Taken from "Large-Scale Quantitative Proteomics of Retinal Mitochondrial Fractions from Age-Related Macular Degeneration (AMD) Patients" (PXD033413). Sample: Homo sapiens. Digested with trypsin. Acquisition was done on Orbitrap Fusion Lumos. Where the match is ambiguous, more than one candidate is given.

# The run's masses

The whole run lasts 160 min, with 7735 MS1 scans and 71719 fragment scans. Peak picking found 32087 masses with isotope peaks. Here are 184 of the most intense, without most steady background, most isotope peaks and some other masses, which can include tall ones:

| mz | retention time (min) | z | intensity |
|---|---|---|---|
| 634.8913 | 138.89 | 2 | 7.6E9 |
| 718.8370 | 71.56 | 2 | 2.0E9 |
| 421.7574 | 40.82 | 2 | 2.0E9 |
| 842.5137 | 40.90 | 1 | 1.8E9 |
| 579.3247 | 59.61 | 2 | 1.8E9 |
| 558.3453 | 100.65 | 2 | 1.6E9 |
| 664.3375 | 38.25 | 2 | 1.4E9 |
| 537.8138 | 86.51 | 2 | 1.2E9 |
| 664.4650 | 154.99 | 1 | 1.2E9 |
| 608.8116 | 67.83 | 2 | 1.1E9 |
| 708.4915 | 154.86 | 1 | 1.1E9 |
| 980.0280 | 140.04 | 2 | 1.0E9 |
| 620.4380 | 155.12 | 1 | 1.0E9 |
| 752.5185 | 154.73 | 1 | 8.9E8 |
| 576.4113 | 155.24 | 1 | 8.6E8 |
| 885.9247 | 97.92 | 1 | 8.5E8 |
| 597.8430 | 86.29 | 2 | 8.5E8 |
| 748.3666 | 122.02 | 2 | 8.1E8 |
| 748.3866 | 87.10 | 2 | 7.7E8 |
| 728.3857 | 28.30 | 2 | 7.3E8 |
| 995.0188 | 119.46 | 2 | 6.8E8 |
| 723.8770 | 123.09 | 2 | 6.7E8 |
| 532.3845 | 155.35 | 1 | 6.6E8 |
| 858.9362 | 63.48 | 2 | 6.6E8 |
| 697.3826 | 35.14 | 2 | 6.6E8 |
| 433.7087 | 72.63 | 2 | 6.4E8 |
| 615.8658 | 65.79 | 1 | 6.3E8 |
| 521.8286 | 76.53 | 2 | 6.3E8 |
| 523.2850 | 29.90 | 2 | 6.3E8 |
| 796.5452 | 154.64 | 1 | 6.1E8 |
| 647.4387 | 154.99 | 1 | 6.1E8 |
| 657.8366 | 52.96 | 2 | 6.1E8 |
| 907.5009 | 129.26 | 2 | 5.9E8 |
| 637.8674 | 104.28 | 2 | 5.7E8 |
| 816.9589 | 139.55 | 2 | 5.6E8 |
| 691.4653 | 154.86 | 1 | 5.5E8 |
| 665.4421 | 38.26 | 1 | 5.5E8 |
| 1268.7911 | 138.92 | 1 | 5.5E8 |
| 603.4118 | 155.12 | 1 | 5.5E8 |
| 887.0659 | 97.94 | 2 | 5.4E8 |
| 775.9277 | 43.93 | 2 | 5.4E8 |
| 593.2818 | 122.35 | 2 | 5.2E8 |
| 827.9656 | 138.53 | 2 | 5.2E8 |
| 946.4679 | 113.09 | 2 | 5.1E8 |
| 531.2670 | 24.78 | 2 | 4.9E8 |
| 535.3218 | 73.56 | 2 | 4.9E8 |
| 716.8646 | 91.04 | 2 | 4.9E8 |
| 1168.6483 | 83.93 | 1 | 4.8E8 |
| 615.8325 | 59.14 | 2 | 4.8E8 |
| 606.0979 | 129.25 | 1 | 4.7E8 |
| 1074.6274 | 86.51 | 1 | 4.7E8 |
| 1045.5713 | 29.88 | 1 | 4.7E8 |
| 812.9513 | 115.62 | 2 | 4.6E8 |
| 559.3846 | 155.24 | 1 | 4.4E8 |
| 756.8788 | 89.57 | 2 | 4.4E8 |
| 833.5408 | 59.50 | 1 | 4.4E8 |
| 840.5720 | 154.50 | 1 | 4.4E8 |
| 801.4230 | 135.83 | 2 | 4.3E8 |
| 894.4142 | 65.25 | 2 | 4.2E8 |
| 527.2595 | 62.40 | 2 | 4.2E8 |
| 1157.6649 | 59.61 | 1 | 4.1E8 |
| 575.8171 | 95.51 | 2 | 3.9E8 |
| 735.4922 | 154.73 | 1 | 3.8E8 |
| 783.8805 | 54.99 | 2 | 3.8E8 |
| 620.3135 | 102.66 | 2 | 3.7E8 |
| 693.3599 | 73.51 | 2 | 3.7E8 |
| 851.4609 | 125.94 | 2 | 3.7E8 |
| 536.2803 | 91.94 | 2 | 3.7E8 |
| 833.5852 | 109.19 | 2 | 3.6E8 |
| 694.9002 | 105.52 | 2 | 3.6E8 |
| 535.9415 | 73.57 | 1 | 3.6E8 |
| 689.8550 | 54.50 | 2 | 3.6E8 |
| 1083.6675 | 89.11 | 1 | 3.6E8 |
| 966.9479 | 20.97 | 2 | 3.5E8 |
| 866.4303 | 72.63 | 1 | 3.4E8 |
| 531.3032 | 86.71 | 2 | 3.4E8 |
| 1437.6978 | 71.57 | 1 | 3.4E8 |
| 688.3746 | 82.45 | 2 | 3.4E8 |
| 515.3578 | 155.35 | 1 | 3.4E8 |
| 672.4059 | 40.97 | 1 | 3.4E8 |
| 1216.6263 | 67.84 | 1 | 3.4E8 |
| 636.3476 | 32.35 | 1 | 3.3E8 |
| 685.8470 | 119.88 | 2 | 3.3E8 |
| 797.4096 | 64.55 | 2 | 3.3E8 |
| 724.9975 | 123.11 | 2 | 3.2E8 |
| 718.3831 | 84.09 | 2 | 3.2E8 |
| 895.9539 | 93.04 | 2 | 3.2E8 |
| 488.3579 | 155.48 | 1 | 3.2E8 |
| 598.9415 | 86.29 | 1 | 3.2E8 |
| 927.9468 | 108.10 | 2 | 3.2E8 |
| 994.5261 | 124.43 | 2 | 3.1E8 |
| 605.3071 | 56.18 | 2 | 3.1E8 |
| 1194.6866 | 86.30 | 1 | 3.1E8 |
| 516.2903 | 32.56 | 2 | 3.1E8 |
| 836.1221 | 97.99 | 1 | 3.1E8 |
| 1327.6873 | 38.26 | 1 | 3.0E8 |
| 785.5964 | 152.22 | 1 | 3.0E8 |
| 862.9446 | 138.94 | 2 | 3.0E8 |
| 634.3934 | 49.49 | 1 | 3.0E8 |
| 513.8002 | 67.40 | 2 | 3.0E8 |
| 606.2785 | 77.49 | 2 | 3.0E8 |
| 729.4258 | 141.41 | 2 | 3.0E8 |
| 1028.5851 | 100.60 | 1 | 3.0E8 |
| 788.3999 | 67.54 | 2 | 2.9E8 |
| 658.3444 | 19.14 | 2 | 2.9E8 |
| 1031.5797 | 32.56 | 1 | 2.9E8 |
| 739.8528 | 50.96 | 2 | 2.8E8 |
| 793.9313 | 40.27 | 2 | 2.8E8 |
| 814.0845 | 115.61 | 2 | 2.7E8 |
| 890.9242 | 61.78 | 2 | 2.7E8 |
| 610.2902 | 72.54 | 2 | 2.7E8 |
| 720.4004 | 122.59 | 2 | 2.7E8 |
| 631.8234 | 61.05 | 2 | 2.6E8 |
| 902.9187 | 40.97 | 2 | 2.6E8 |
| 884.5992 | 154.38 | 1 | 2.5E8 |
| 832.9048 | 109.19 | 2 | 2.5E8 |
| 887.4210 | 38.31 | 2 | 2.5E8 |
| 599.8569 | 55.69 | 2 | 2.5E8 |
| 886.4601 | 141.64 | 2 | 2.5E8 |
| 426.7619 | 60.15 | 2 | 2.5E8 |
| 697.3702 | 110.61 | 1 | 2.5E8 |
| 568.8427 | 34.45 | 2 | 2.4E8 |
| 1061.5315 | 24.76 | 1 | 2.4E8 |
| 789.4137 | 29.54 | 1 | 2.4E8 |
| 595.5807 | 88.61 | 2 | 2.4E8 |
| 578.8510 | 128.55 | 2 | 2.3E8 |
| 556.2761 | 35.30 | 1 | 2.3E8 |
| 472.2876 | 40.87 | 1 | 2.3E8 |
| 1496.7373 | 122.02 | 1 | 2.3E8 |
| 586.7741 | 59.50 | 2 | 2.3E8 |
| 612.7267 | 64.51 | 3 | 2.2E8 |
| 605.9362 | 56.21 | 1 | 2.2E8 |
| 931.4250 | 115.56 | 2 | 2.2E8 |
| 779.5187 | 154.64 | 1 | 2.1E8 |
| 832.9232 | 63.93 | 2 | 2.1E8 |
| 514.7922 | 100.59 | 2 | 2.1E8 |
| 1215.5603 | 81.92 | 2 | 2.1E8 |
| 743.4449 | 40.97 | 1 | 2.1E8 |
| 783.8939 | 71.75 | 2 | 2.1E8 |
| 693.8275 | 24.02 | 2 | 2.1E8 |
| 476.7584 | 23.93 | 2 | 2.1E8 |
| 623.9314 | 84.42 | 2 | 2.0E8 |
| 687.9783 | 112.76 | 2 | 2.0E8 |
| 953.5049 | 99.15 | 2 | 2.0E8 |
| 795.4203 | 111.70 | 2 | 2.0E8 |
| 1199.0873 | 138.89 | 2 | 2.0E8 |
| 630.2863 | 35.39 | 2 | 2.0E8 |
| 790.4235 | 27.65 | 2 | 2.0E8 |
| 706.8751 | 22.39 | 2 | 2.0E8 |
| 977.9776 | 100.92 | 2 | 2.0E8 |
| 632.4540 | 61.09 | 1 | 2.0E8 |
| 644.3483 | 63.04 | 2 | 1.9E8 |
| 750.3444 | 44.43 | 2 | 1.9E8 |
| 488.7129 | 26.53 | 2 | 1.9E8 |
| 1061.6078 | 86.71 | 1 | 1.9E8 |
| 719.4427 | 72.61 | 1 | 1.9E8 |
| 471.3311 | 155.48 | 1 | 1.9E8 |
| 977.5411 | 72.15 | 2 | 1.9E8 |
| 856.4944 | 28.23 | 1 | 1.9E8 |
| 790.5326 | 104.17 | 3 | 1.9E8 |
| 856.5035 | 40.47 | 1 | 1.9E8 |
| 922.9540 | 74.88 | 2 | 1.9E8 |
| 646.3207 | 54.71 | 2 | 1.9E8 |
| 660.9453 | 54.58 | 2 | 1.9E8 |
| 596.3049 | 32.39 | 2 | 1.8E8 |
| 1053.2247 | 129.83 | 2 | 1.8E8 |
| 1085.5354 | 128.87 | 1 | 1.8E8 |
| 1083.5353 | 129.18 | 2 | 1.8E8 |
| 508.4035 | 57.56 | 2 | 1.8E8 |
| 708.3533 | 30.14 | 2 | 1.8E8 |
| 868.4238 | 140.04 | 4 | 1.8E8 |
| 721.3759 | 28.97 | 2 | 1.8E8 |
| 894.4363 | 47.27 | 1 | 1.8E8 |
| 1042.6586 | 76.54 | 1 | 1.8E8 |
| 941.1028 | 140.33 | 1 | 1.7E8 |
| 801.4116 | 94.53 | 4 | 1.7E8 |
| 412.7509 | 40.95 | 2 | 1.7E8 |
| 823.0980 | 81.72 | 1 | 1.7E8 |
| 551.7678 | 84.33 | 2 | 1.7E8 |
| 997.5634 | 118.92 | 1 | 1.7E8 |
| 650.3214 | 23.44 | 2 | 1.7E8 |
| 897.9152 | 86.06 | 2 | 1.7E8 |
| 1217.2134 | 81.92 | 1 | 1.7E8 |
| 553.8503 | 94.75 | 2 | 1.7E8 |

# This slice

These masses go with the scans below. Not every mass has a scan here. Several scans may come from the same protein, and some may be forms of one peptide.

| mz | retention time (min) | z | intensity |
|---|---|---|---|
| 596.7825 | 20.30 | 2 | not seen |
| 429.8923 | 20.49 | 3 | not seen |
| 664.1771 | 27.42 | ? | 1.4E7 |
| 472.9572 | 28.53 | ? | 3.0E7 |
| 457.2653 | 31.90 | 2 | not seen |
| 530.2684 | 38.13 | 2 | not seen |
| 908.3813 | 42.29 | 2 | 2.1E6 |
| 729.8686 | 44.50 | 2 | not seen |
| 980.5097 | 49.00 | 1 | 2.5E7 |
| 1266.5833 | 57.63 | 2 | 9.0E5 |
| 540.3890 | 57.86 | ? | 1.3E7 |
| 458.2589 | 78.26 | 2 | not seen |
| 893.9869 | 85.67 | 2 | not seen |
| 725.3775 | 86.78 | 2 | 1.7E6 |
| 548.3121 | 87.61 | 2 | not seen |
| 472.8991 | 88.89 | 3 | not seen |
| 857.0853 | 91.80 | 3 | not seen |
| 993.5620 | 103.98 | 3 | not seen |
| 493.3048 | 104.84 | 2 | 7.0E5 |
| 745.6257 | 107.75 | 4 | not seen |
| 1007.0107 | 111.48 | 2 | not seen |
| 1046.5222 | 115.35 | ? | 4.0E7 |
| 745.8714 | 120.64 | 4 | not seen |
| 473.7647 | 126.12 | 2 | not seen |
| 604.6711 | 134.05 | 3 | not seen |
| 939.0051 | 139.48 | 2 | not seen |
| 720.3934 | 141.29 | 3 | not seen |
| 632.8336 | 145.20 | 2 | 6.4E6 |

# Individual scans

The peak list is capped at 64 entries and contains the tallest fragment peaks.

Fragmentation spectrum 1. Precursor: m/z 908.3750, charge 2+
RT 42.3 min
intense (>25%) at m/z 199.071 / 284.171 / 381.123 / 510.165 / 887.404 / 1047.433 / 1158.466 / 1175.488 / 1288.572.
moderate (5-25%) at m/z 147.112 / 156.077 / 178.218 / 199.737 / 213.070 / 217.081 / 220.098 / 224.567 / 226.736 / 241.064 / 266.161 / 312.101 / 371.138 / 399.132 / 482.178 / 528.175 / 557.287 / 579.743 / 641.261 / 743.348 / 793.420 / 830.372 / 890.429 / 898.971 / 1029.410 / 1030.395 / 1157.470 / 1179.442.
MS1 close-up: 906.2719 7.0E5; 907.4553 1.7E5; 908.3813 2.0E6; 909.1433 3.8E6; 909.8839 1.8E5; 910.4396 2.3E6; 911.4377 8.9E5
Proposed peptides:
#1 C(pyrocam)PASEIQC(cam)GSGEC(cam)IHK, more likely than not, 75%
Source protein: Very low-density lipoprotein receptor (VLDLR, P98155), if the peptide is right
What each peak is: 1047.433 = y9; 510.165 = b5-H2O; 1158.466 = y10-NH3; 381.123 = b4-H2O; 887.404 = y8; 199.071 = int SE-H2O; 1175.488 = y10; 1288.572 = y11; 284.171 = y2; 312.101 = b3; 528.175 = b5; 641.261 = b6; 399.132 = b4; 743.348 = y6; 241.064 = b2; 1157.470 = y10-H2O; 217.081 = int SE; 266.161 = y2-H2O; 1029.410 = y9-H2O; 557.287 = y4; 371.138 = a4; 147.112 = y1; 1030.395 = y9-NH3; 830.372 = y7; 579.743 = y10-NH3^2; 213.070 = a2

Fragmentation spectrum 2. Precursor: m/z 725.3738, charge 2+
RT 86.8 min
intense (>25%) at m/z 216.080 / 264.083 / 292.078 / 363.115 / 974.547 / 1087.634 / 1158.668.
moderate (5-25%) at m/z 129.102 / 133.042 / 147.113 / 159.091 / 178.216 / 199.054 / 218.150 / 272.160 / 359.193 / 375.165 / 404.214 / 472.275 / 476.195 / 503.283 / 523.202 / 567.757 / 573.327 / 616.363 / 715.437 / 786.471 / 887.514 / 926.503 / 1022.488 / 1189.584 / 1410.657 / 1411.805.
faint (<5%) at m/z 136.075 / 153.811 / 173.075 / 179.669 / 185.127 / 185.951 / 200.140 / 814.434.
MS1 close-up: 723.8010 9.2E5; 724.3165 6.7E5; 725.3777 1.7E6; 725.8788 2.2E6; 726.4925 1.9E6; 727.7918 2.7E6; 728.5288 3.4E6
Proposed peptides:
#1 C(cam)MALSTAVLVGEAK, almost certain, 99%
Source protein: Methylmalonate-semialdehyde/malonate-semialdehyde dehydrogenase [acylating], mitochondrial (ALDH6A1, Q02252)
What each peak is: 363.115 = b3; 974.547 = y10; 292.078 = b2; 264.083 = a2; 1158.668 = y12; 1087.634 = y11; 616.363 = y6; 404.214 = y4; 786.471 = y8; 887.514 = y9; 503.283 = y5; 129.102 = y1-H2O; 133.042 = a1; 359.193 = int STAV; 218.150 = y2; 715.437 = y7; 147.113 = y1; 476.195 = b4; 272.160 = int ALS; 200.140 = y2-H2O; 185.127 = int AL

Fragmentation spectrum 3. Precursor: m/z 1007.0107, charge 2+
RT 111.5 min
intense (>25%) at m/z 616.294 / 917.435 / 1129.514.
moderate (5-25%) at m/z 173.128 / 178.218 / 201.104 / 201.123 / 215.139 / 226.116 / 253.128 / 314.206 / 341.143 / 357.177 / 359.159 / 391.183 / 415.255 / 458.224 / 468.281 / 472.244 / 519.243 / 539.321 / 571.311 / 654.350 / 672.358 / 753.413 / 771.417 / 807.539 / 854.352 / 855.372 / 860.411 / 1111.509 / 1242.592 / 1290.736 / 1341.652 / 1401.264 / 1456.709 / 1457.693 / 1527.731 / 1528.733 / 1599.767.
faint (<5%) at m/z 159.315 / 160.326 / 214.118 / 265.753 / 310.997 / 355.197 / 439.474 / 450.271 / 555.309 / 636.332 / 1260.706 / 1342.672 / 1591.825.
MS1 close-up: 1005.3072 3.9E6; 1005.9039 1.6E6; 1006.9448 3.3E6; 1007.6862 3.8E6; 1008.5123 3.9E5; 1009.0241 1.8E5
Proposed peptides:
#1 TVLTAADVLPDGPFPQDEK, almost certain, 99%
Source protein: Coiled-coil domain-containing protein 134 (CCDC134, Q9H6E4)
What each peak is: 1129.514 = y10; 616.294 = y5; 917.435 = y8; 1242.592 = y11; 201.123 = b2; 173.128 = a2; 1456.709 = y13; 672.358 = b7; 1528.733 = y14 M+1; 341.143 = int PQD; 753.413 = b8-H2O; 1527.731 = y14; 215.139 = int LT; 314.206 = b3; 468.281 = b5-H2O; 1111.509 = y10-H2O; 539.321 = b6-H2O; 391.183 = y3; 654.350 = b7-H2O; 860.411 = y7; 415.255 = b4; 1341.652 = y12; 226.116 = int PQ; 357.177 = int AADV; 519.243 = y4; 771.417 = b8

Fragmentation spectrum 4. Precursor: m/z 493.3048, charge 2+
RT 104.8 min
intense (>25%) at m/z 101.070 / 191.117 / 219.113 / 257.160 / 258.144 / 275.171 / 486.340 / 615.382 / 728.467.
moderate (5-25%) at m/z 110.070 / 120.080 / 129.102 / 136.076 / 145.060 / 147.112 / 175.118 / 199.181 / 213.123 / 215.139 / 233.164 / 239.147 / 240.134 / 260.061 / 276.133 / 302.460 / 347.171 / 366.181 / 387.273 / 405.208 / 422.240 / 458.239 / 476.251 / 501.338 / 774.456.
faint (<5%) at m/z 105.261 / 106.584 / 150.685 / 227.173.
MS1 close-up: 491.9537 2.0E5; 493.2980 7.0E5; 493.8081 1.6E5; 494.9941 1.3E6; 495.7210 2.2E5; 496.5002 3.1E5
Proposed peptides:
#1 SGLLEVLVR, highly likely, 90%
#2 KELNLLQK, less likely, 5%
Source protein: Beta-1-syntrophin (SNTB1, Q13884)
What each peak is, assuming the first: 258.144 = b3; 615.382 = y5; 728.467 = y6; 486.340 = y4; 257.160 = y2-NH3; 240.134 = b3-H2O; 387.273 = y3; 175.118 = y1; 145.060 = b2

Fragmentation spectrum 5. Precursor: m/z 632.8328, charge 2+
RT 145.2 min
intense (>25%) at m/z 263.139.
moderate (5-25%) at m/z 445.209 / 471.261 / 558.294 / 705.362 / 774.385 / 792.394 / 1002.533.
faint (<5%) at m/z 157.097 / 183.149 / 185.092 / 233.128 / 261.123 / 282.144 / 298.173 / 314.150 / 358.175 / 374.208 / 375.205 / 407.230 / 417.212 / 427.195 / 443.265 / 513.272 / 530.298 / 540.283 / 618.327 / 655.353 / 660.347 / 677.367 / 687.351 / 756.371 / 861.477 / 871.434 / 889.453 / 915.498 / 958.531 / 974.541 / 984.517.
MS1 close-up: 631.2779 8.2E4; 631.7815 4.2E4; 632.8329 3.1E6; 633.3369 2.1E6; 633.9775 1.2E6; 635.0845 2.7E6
Proposed peptides:
#1 SPPYIFSPIPF, almost certain, 99%
Source protein: Lanosterol 14-alpha demethylase (CYP51A1, Q16850)
What each peak is: 263.139 = y2; 705.362 = b6; 558.294 = b5; 1002.533 = b9; 792.394 = b7; 774.385 = b7-H2O; 471.261 = int PPYI; 445.209 = b4; 687.351 = b6-H2O; 358.175 = int PPY; 618.327 = int PPYIF; 889.453 = b8; 984.517 = b9-H2O; 530.298 = a5; 261.123 = int PY; 540.283 = b5-H2O; 185.092 = b2; 157.097 = a2; 677.367 = a6; 974.541 = a9; 374.208 = int PYI; 417.212 = a4; 282.144 = b3; 871.434 = b8-H2O; 427.195 = b4-H2O; 233.128 = int PY-CO

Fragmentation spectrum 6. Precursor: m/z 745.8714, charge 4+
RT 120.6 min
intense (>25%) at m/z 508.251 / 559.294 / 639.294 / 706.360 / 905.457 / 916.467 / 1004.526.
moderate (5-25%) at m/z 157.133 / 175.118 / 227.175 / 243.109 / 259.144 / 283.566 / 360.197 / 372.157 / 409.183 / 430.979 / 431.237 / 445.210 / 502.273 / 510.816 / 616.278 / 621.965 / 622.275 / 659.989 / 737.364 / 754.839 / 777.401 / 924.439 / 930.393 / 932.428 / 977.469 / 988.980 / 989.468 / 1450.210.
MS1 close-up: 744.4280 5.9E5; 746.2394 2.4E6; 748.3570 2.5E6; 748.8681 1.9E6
Proposed peptides:
#1 N(deam)HGVVMPDANKENTLNQLVGAAFGAAGQR, highly likely, 95%
Source protein: Methylmalonate-semialdehyde/malonate-semialdehyde dehydrogenase [acylating], mitochondrial (ALDH6A1, Q02252)
What each peak is: 905.457 = y10; 559.294 = y6; 706.360 = y7; 1004.526 = y11; 639.294 = b6; 508.251 = b5; 932.428 = b17^2; 988.980 = b18^2; 777.401 = y8; 431.237 = y4; 502.273 = y5; 621.965 = b17^3; 754.839 = b14^2; 360.197 = y3; 409.183 = b4; 622.275 = b6-NH3; 175.118 = y1; 243.109 = int NQ

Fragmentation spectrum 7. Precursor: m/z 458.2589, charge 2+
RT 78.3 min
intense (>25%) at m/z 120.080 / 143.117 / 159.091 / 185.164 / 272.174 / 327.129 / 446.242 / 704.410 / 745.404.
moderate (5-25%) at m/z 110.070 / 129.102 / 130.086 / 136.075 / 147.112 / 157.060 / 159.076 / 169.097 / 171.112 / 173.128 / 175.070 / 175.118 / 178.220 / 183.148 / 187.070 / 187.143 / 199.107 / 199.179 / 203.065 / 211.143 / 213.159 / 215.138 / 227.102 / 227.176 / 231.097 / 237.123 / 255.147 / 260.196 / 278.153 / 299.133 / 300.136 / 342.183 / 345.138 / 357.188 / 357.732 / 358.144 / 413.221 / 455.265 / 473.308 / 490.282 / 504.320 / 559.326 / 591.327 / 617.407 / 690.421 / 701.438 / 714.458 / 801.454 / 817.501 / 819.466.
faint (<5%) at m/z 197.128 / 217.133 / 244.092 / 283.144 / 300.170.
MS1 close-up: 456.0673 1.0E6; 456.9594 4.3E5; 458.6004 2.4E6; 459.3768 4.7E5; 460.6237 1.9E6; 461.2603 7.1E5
Proposed peptides:
#1 AVWLPAMK, almost certain, 99%
Source protein: AP-1 complex subunit beta-1 (AP1B1, Q10567)
What each peak is: 446.242 = y4; 143.117 = a2; 159.091 = W immonium; 745.404 = y6; 147.112 = y1; 171.112 = b2; 129.102 = y1-H2O; 559.326 = y5; 278.153 = y2; 300.136 = int PAM; 130.086 = y1-NH3; 357.188 = b3; 413.221 = int LPAM

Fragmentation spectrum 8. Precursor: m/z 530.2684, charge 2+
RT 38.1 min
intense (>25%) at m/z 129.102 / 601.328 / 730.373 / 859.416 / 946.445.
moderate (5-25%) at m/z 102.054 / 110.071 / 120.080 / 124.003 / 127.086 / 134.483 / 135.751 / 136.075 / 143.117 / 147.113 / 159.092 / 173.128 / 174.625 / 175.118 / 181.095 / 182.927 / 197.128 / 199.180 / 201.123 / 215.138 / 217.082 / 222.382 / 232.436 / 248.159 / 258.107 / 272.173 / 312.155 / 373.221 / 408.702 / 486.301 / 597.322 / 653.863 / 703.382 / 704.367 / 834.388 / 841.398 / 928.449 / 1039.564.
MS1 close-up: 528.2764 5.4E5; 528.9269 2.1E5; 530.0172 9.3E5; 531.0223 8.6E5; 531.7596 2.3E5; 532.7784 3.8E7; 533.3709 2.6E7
Proposed peptides:
#1 ISEEDLTPR, almost certain, 99%
Source protein: Protein FAM13A (FAM13A, O94988)
What each peak is: 946.445 = y8; 859.416 = y7; 730.373 = y6; 601.328 = y5; 486.301 = y4; 173.128 = a2; 175.118 = y1; 197.128 = int LT-H2O; 272.173 = y2; 215.138 = int LT; 201.123 = b2; 312.155 = b3-H2O; 841.398 = y7-H2O; 373.221 = y3; 928.449 = y8-H2O; 217.082 = int SE; 102.054 = E immonium

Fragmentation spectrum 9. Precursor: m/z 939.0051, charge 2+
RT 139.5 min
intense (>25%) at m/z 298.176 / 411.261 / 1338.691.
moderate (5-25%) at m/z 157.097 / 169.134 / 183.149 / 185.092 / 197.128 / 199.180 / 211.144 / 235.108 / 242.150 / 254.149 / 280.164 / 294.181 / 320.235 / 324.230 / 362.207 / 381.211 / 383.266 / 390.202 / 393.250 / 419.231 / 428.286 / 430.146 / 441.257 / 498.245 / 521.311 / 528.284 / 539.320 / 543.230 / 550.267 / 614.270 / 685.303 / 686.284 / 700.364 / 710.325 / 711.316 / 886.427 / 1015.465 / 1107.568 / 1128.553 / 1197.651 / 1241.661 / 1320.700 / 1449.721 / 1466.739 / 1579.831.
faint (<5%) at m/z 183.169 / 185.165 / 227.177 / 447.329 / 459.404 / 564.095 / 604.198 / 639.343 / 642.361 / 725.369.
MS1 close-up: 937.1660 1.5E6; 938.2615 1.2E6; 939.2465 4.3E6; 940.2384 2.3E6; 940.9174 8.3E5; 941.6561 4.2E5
Proposed peptides:
#1 SPLLQPIIEGETASFFK, almost certain, 99%
Source protein: Protein FAM13A (FAM13A, O94988)
What each peak is: 1338.691 = y12; 298.176 = b3; 411.261 = b4; 1449.721 = y13-NH3; 539.320 = b5; 183.149 = int PL-CO; 1128.553 = y10; 211.144 = int PL; 383.266 = a4; 157.097 = a2; 185.092 = b2; 700.364 = y6; 1015.465 = y9; 886.427 = y8; 324.230 = int PLL; 280.164 = b3-H2O; 242.150 = int LQ; 1466.739 = y13; 528.284 = y4; 1579.831 = y14; 294.181 = y2; 521.311 = b5-H2O; 199.180 = int LL-CO; 393.250 = b4-H2O; 235.108 = int SF; 725.369 = y13-NH3^2; 227.177 = int LL

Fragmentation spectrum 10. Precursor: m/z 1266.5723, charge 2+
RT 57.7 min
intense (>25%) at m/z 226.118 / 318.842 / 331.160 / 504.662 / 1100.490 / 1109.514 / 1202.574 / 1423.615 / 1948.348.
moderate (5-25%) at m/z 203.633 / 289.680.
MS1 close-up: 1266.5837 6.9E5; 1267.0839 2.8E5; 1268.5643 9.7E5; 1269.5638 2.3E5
Proposed peptides:
#1 VDLAGGPEQGAGGPPEPQQQC(cam)QPGAS, about even, 60%
Source protein: G-protein-signaling modulator 1 (GPSM1, Q86YR5), if the peptide is right
What each peak is: 331.160 = y4; 1423.615 = y13; 1100.490 = y10; 1109.514 = b13; 226.118 = int PQ

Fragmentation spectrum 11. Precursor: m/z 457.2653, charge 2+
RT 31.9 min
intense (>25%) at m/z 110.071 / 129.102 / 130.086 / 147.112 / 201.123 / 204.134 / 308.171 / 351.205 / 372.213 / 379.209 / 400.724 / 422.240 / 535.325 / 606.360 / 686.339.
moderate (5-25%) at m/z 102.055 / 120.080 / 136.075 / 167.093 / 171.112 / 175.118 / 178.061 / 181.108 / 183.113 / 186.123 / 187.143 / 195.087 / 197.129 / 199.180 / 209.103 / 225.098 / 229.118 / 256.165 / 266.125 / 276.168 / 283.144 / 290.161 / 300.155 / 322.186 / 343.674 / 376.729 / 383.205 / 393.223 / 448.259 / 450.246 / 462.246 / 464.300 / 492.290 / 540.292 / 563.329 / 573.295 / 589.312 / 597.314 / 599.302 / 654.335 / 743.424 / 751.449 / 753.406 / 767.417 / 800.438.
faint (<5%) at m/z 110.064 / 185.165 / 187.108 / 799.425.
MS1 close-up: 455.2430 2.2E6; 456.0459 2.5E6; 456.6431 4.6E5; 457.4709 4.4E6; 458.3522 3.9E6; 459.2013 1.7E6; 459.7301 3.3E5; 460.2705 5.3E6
Proposed peptides:
#1 LGHAIAFGK, almost certain, 99%
Source protein: Lanosterol 14-alpha demethylase (CYP51A1, Q16850)
What each peak is: 372.213 = y7^2; 606.360 = y6; 110.071 = H immonium; 400.724 = y8^2; 204.134 = y2; 129.102 = y1-H2O; 308.171 = b3; 379.209 = b4; 351.205 = y3; 535.325 = y5; 147.112 = y1; 422.240 = y4; 130.086 = y1-NH3; 563.329 = b6; 209.103 = int HA; 195.087 = int GH; 266.125 = int GHA; 186.123 = y2-H2O; 120.080 = F immonium; 800.438 = y8; 492.290 = b5; 256.165 = int AIA; 743.424 = y7; 290.161 = b3-H2O; 393.223 = int HAIA; 322.186 = int HAI; 167.093 = int GH-CO; 171.112 = b2; 448.259 = precursor-H2O^2; 181.108 = int HA-CO; 464.300 = a5; 767.417 = b8; 187.108 = y2-NH3

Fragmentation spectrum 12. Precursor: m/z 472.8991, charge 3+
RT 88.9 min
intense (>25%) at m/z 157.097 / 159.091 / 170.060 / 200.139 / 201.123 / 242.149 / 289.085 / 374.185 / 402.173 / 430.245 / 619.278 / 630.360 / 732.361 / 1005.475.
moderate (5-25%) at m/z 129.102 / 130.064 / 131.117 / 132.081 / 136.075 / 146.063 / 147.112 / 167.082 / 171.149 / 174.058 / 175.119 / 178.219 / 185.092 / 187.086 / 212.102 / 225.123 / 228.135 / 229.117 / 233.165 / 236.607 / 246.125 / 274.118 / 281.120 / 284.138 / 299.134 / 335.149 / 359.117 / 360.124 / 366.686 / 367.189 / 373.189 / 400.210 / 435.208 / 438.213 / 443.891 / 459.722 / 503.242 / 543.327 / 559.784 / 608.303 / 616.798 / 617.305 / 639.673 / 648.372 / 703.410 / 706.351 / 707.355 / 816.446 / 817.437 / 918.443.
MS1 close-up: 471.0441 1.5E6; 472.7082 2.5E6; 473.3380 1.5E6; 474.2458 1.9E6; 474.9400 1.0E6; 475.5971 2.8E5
Proposed peptides:
#1 SPNISWLFHC(cam)R, almost certain, 99%
Source protein: E3 ubiquitin-protein ligase synoviolin (SYVN1, Q86TM6)
What each peak is: 159.091 = W immonium; 619.278 = y4; 1005.475 = y7; 732.361 = y5; 157.097 = a2; 185.092 = b2; 335.149 = y2; 503.242 = y7^2; 918.443 = y6; 443.891 = y10^3; 236.607 = y3^2; 459.722 = y6^2; 175.119 = y1; 617.305 = y9^2 M+1; 559.784 = y8^2; 299.134 = b3; 616.798 = y9^2; 167.082 = b2-H2O; 366.686 = y5^2; 281.120 = b3-H2O

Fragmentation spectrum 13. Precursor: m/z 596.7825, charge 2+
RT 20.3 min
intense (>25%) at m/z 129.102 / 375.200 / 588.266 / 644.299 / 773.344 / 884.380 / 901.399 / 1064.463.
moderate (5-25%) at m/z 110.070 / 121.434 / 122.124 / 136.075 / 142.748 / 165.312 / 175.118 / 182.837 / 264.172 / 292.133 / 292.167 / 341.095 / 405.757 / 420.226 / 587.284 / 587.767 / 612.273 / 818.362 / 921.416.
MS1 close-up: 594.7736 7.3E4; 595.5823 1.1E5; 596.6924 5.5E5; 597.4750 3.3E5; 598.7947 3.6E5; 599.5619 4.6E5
Proposed peptides:
#1 KYQEGPDAER, almost certain, 99%
Source protein: G-protein-signaling modulator 1 (GPSM1, Q86YR5)
What each peak is: 1064.463 = y9; 644.299 = y6; 901.399 = y8; 773.344 = y7; 375.200 = y3; 884.380 = y8-NH3; 588.266 = precursor-NH3^2; 175.118 = y1; 587.284 = y5; 587.767 = precursor-H2O^2; 420.226 = b3; 292.167 = b2; 818.362 = b7; 264.172 = a2; 136.075 = Y immonium

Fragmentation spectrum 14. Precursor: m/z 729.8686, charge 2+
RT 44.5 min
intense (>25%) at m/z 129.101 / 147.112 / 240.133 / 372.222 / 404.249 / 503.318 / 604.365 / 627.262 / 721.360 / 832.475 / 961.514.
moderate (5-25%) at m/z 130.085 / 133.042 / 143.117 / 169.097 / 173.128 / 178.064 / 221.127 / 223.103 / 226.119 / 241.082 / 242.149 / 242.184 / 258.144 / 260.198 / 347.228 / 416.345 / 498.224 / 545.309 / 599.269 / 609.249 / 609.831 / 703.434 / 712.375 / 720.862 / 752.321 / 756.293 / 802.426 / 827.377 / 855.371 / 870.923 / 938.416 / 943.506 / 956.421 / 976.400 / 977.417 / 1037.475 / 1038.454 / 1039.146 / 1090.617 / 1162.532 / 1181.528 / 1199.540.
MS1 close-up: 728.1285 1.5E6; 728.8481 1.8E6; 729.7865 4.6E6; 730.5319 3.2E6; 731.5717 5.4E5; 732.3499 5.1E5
Proposed peptides:
#1 (pyro)-QEEKEEVTVGSLK, almost certain, 99%
Source protein: Stimulator of interferon genes protein (STING1, Q86WV6)
What each peak is: 129.101 = y1-H2O; 961.514 = y9; 832.475 = y8; 404.249 = y4; 604.365 = y6; 147.112 = y1; 240.133 = int EK-H2O; 627.262 = b5; 503.318 = y5; 721.360 = precursor-NH3^2; 545.309 = y10^2; 720.862 = precursor-H2O^2; 956.421 = b8; 855.371 = b7; 703.434 = y7; 609.249 = b5-H2O; 258.144 = int EK; 260.198 = y2; 347.228 = y3; 1181.528 = b11-H2O; 943.506 = y9-H2O; 130.085 = y1-NH3; 1199.540 = b11; 1037.475 = b9-H2O; 938.416 = b8-H2O; 599.269 = a5; 609.831 = y11^2; 242.184 = y2-H2O; 1038.454 = b9-NH3; 827.377 = a7; 498.224 = b4; 241.082 = b2

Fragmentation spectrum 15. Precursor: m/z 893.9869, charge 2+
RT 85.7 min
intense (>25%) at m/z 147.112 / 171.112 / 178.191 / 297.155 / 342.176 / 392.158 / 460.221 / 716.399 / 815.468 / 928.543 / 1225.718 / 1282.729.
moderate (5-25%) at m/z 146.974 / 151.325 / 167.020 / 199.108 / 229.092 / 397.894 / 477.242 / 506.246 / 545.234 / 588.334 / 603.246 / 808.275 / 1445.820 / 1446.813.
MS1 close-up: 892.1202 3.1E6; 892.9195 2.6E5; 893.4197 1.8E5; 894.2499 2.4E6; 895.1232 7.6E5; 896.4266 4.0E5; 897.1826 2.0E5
Proposed peptides:
#1 LGGNYGPTVLVQQEALK, almost certain, 99%
Source protein: Branched-chain-amino-acid aminotransferase, mitochondrial (BCAT2, O15382)
What each peak is: 1225.718 = y11; 1282.729 = y12; 928.543 = y8; 815.468 = y7; 716.399 = y6; 342.176 = b4; 147.112 = y1; 392.158 = int GGNY; 171.112 = b2; 545.234 = b6-NH3; 1446.813 = y13 M+1; 588.334 = y5; 199.108 = int PT; 1445.820 = y13; 229.092 = int GGN

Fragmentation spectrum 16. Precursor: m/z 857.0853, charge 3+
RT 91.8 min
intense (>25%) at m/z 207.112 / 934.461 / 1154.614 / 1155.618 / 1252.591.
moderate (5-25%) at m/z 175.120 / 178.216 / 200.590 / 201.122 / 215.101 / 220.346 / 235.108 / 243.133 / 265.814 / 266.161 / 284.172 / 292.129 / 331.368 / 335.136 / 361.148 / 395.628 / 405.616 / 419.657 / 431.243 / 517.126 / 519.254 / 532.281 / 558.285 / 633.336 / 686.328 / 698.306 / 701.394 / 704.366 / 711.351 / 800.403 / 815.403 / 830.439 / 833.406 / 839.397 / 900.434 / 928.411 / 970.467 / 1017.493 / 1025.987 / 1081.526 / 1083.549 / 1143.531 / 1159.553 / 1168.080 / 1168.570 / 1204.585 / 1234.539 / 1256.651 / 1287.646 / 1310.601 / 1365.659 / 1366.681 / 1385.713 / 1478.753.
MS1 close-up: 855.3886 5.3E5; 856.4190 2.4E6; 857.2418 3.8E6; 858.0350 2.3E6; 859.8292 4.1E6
Proposed peptides:
#1 AYGNLGNTHYLLGNFTEATTFHK, almost certain, 99%
Source protein: G-protein-signaling modulator 1 (GPSM1, Q86YR5)
What each peak is: 207.112 = a2; 1252.591 = y11; 934.461 = y8; 284.172 = y2; 833.406 = y7; 704.366 = y6; 1478.753 = y13; 235.108 = b2; 1365.659 = y12; 1081.526 = y9; 266.161 = y2-H2O; 1143.531 = b21^2; 532.281 = y4; 1204.585 = b11; 633.336 = y5; 1025.987 = y18^2; 1159.553 = y21-NH3^2; 1017.493 = y18-NH3^2; 1168.080 = y21^2; 928.411 = b9; 335.136 = int YGN; 900.434 = a9; 519.254 = b5; 815.403 = y7-H2O; 292.129 = b3; 431.243 = y3

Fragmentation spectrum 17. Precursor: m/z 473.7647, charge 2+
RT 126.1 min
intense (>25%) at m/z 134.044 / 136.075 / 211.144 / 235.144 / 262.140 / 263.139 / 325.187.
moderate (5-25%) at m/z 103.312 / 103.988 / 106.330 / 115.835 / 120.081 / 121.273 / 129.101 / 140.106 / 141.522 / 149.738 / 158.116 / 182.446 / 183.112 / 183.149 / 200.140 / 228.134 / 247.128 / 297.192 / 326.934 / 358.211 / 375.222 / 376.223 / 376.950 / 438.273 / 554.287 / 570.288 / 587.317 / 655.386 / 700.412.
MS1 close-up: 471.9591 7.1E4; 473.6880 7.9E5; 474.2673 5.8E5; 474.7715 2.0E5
Proposed peptides:
#1 YPNLVLLD, highly likely, 90%
Source protein: Glioma pathogenesis-related protein 1 (GLIPR1, P48060)
What each peak is: 136.075 = Y immonium; 134.044 = y1; 247.128 = y2; 700.412 = b6; 587.317 = b5; 570.288 = b5-NH3

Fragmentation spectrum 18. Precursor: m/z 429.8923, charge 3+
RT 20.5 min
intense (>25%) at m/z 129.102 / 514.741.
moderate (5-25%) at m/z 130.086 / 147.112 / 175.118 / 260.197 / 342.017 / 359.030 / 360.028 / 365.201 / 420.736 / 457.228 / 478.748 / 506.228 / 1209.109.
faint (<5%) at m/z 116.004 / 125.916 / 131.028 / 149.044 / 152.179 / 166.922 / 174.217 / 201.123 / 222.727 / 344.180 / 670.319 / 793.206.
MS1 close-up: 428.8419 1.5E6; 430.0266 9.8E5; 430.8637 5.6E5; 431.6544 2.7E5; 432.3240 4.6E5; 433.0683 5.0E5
Proposed peptides:
#1 RAESSRPEDIK, highly likely, 90%
Source protein: Protein FAM13A (FAM13A, O94988)
What each peak is: 514.741 = b9^2; 129.102 = y1-H2O; 147.112 = y1; 260.197 = y2; 130.086 = y1-NH3; 506.228 = b9-NH3^2; 457.228 = b8^2; 344.180 = b6^2

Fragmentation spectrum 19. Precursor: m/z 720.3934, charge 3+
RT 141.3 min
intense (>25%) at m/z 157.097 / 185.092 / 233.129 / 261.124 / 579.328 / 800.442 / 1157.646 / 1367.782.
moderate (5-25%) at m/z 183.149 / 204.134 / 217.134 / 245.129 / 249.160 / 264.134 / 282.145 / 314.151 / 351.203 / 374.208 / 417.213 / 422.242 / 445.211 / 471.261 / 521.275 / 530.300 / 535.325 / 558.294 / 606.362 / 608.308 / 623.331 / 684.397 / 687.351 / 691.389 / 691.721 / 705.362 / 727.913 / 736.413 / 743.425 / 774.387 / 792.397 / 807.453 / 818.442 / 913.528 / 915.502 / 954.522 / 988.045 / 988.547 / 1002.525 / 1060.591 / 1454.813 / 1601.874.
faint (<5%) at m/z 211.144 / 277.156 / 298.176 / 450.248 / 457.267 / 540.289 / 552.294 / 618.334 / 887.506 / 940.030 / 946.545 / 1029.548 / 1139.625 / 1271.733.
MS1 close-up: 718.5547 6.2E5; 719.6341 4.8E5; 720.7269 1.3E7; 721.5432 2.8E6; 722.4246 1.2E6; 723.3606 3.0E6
Against scan 5, the neutral mass is about 894.51 Da heavier. Shared peaks include that scan's b2, b3, b4, b5, b6, b7 and b9. Shifted by that mass: that scan's y2 to 1157.646 (y11 here).
Proposed peptides:
#1 SPPYIFSPIPFLGHAIAFGK, almost certain, 99%
Source protein: Lanosterol 14-alpha demethylase (CYP51A1, Q16850)
What each peak is: 1157.646 = y11; 157.097 = a2; 579.328 = y11^2; 261.124 = int PY; 1367.782 = y13; 185.092 = b2; 800.442 = y8; 233.129 = int PY-CO; 374.208 = int PYI; 705.362 = b6; 913.528 = y9; 1454.813 = y14; 183.149 = int PI-CO; 558.294 = b5; 282.145 = b3; 422.242 = y4; 445.211 = b4; 792.397 = b7; 988.547 = y18^2 M+1; 608.308 = int PYIFS; 204.134 = y2; 217.134 = int PF-CO; 1601.874 = y15; 774.387 = b7-H2O; 606.362 = y6; 245.129 = int PF; 351.203 = y3; 988.045 = y18^2; 691.721 = y19^3 M+1; 623.331 = int PFLGHA; 743.425 = y7; 264.134 = b3-H2O; 687.351 = b6-H2O; 1002.525 = b9; 1060.591 = y10; 530.300 = a5; 471.261 = int PPYI; 249.160 = int YI-CO; 535.325 = y5; 684.397 = y13^2; 727.913 = y14^2; 691.389 = y19^3; 521.275 = int PYIF; 417.213 = a4; 457.267 = y9^2; 552.294 = int PFLGH; 211.144 = int PI; 298.176 = int SPI; 618.334 = int PPYIF; 540.289 = b5-H2O; 277.156 = int YI

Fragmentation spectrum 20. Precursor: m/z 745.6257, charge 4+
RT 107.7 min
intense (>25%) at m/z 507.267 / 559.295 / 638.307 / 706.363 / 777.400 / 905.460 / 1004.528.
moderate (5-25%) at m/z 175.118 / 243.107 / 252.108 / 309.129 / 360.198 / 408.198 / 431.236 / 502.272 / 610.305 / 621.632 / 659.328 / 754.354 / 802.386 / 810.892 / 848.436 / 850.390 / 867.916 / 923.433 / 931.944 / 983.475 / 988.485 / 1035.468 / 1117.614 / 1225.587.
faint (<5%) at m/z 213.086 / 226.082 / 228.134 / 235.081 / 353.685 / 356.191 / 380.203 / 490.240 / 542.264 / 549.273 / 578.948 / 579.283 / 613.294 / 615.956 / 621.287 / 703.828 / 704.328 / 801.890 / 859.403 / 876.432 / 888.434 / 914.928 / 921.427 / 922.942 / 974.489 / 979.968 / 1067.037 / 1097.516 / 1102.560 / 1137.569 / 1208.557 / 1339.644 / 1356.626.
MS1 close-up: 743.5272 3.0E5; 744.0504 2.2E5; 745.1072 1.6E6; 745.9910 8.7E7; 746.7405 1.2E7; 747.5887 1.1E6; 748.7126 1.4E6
Relative to scan 6, the neutral mass is about 0.98 Da lighter. The peaks in common include scan 6's y3, y4, y5, y6, y7, y8, y10 and y11. Shifted by that mass, divided by the ion's charge: scan 6's b4 to 408.198, b5 to 507.267, b6 to 638.307, b14^2 to 754.354, b17^2 to 931.944.
Proposed peptides:
#1 NHGVVMPDANKENTLNQLVGAAFGAAGQR, almost certain, 99%
Source protein: Methylmalonate-semialdehyde/malonate-semialdehyde dehydrogenase [acylating], mitochondrial (ALDH6A1, Q02252)
What each peak is: 905.460 = y10; 559.295 = y6; 706.363 = y7; 638.307 = b6; 1004.528 = y11; 777.400 = y8; 507.267 = b5; 931.944 = b17^2; 252.108 = b2; 408.198 = b4; 621.632 = b17^3; 848.436 = y9; 810.892 = b15^2; 431.236 = y4; 754.354 = b14^2; 923.433 = b17-NH3^2; 502.272 = y5; 360.198 = y3; 988.485 = b18^2; 243.107 = int NQ; 867.916 = b16^2; 309.129 = b3; 850.390 = b8; 802.386 = b15-NH3^2; 659.328 = b18^3; 1117.614 = y12; 175.118 = y1; 1035.468 = b10; 859.403 = b16-NH3^2; 921.427 = b9; 801.890 = b15-H2O^2; 490.240 = b5-NH3; 979.968 = b18-NH3^2; 356.191 = int LNQ; 704.328 = b13^2 M+1; 213.086 = int PD; 579.283 = b16^3 M+1; 621.287 = b6-NH3; 235.081 = b2-NH3; 703.828 = b13^2; 380.203 = a4; 578.948 = b16^3; 228.134 = int LN; 542.264 = y6-NH3; 353.685 = y7^2; 888.434 = y10-NH3; 922.942 = b17-H2O^2; 1137.569 = b22^2

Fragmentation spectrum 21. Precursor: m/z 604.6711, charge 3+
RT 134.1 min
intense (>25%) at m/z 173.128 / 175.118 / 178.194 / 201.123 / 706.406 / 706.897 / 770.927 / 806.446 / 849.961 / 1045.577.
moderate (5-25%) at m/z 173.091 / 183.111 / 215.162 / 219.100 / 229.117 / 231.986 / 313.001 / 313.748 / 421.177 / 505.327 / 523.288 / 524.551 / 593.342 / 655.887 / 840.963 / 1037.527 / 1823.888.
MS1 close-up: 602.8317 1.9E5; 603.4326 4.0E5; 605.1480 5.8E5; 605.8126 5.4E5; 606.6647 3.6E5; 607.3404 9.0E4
Proposed peptides:
#1 LSAETWDLLRLPLER, almost certain, 99%
Source protein: G-protein-signaling modulator 1 (GPSM1, Q86YR5)
What each peak is: 849.961 = y14^2; 806.446 = y13^2; 706.406 = y11^2; 770.927 = y12^2; 173.128 = a2; 175.118 = y1; 201.123 = b2; 505.327 = y8^2; 229.117 = int DL; 183.111 = b2-H2O; 840.963 = y14-H2O^2; 655.887 = y10^2

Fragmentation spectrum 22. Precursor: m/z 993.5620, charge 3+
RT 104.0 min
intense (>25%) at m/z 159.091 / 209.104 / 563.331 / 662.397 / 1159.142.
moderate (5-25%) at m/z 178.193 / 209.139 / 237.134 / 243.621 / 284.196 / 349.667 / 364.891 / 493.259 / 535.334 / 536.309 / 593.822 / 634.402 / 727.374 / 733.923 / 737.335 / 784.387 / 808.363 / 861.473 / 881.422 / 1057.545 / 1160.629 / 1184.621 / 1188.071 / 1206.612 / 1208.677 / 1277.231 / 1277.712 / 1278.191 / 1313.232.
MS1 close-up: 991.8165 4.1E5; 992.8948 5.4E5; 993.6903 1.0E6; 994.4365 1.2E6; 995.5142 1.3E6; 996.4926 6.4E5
Proposed peptides:
#1 GILAAHVPTLQVLRPGLVVVHAEDGTTSK, highly likely, 90%
Source protein: ATP synthase F(1) complex subunit delta, mitochondrial (ATP5F1D, P30049)
What each peak is: 1159.142 = y22^2; 662.397 = b7; 563.331 = b6; 535.334 = a6; 493.259 = y5; 1208.677 = y23^2; 284.196 = b3; 808.363 = y8; 634.402 = a7; 737.335 = y7

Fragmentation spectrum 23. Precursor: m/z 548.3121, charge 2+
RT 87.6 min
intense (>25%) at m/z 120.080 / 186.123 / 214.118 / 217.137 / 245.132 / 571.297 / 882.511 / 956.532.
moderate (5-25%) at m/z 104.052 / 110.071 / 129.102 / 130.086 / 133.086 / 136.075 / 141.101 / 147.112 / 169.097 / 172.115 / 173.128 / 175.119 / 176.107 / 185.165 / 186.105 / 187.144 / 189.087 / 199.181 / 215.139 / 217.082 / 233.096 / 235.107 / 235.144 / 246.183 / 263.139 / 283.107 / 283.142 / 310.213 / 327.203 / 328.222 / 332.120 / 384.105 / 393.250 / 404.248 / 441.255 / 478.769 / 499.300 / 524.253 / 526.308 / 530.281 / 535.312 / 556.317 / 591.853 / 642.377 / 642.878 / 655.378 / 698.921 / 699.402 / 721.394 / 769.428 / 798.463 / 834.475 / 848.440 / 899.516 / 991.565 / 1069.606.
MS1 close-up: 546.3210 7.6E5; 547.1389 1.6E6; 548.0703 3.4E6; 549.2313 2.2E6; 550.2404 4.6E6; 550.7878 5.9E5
Proposed peptides:
#1 NVLNVYFVK, almost certain, 99%
Source protein: Acyl-coenzyme A diphosphatase FITM2 (FITM2, Q8N6M3)
What each peak is: 186.123 = a2; 882.511 = y7; 120.080 = F immonium; 214.118 = b2; 769.428 = y6; 129.102 = y1-H2O; 147.112 = y1; 136.075 = Y immonium; 556.317 = y4; 393.250 = y3; 327.203 = b3; 655.378 = y5; 524.253 = int NVYF; 130.086 = y1-NH3; 246.183 = y2

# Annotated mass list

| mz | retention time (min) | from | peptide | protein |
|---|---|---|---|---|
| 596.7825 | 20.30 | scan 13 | KYQEGPDAER | GPSM1 |
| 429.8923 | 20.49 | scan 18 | RAESSRPEDIK | FAM13A |
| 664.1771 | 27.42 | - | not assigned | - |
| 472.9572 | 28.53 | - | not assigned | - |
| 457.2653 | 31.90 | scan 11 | LGHAIAFGK | CYP51A1 |
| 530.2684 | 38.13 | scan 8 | ISEEDLTPR | FAM13A |
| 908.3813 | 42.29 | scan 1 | C(pyrocam)PASEIQC(cam)GSGEC(cam)IHK (uncertain) | VLDLR, if the peptide is right |
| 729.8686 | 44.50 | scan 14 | (pyro)-QEEKEEVTVGSLK | STING1 |
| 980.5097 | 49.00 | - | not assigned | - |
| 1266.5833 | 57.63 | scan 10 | VDLAGGPEQGAGGPPEPQQQC(cam)QPGAS (uncertain) | GPSM1, if the peptide is right |
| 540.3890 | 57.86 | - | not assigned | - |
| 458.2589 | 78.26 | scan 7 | AVWLPAMK | AP1B1 |
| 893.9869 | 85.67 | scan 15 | LGGNYGPTVLVQQEALK | BCAT2 |
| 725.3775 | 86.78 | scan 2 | C(cam)MALSTAVLVGEAK | ALDH6A1 |
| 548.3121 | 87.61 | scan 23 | NVLNVYFVK | FITM2 |
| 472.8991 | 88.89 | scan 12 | SPNISWLFHC(cam)R | SYVN1 |
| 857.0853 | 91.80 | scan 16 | AYGNLGNTHYLLGNFTEATTFHK | GPSM1 |
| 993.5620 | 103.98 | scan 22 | GILAAHVPTLQVLRPGLVVVHAEDGTTSK | ATP5F1D |
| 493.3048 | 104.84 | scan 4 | SGLLEVLVR | SNTB1 |
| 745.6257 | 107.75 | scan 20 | NHGVVMPDANKENTLNQLVGAAFGAAGQR | ALDH6A1 |
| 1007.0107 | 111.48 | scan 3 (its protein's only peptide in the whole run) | TVLTAADVLPDGPFPQDEK | CCDC134 (rests on one peptide) |
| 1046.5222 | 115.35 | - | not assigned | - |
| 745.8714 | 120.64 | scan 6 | N(deam)HGVVMPDANKENTLNQLVGAAFGAAGQR | ALDH6A1 |
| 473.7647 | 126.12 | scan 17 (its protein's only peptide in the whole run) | YPNLVLLD | GLIPR1 (rests on one peptide) |
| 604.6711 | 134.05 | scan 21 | LSAETWDLLRLPLER | GPSM1 |
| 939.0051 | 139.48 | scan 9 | SPLLQPIIEGETASFFK | FAM13A |
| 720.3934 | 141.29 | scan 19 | SPPYIFSPIPFLGHAIAFGK | CYP51A1 |
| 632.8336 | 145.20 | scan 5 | SPPYIFSPIPF | CYP51A1 |

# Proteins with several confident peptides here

- Scans 2, 6 and 20: 2 peptides of Methylmalonate-semialdehyde/malonate-semialdehyde dehydrogenase [acylating], mitochondrial (ALDH6A1, Q02252). These scans cover residues 288-330 of its 535 residues.
- Scans 5, 11 and 19: 3 peptides of Lanosterol 14-alpha demethylase (CYP51A1, Q16850). These scans cover residues 66-85 of its 509 residues.
- Scans 8, 9 and 18: 3 peptides of Protein FAM13A (FAM13A, O94988). These scans cover residues 726-734, 784-794 and 863-879 of its 1023 residues.
- Scans 13, 16 and 21: 3 peptides of G-protein-signaling modulator 1 (GPSM1, Q86YR5). These scans cover residues 211-233, 412-426 and 454-463 of its 675 residues. Scan 10 may belong here too.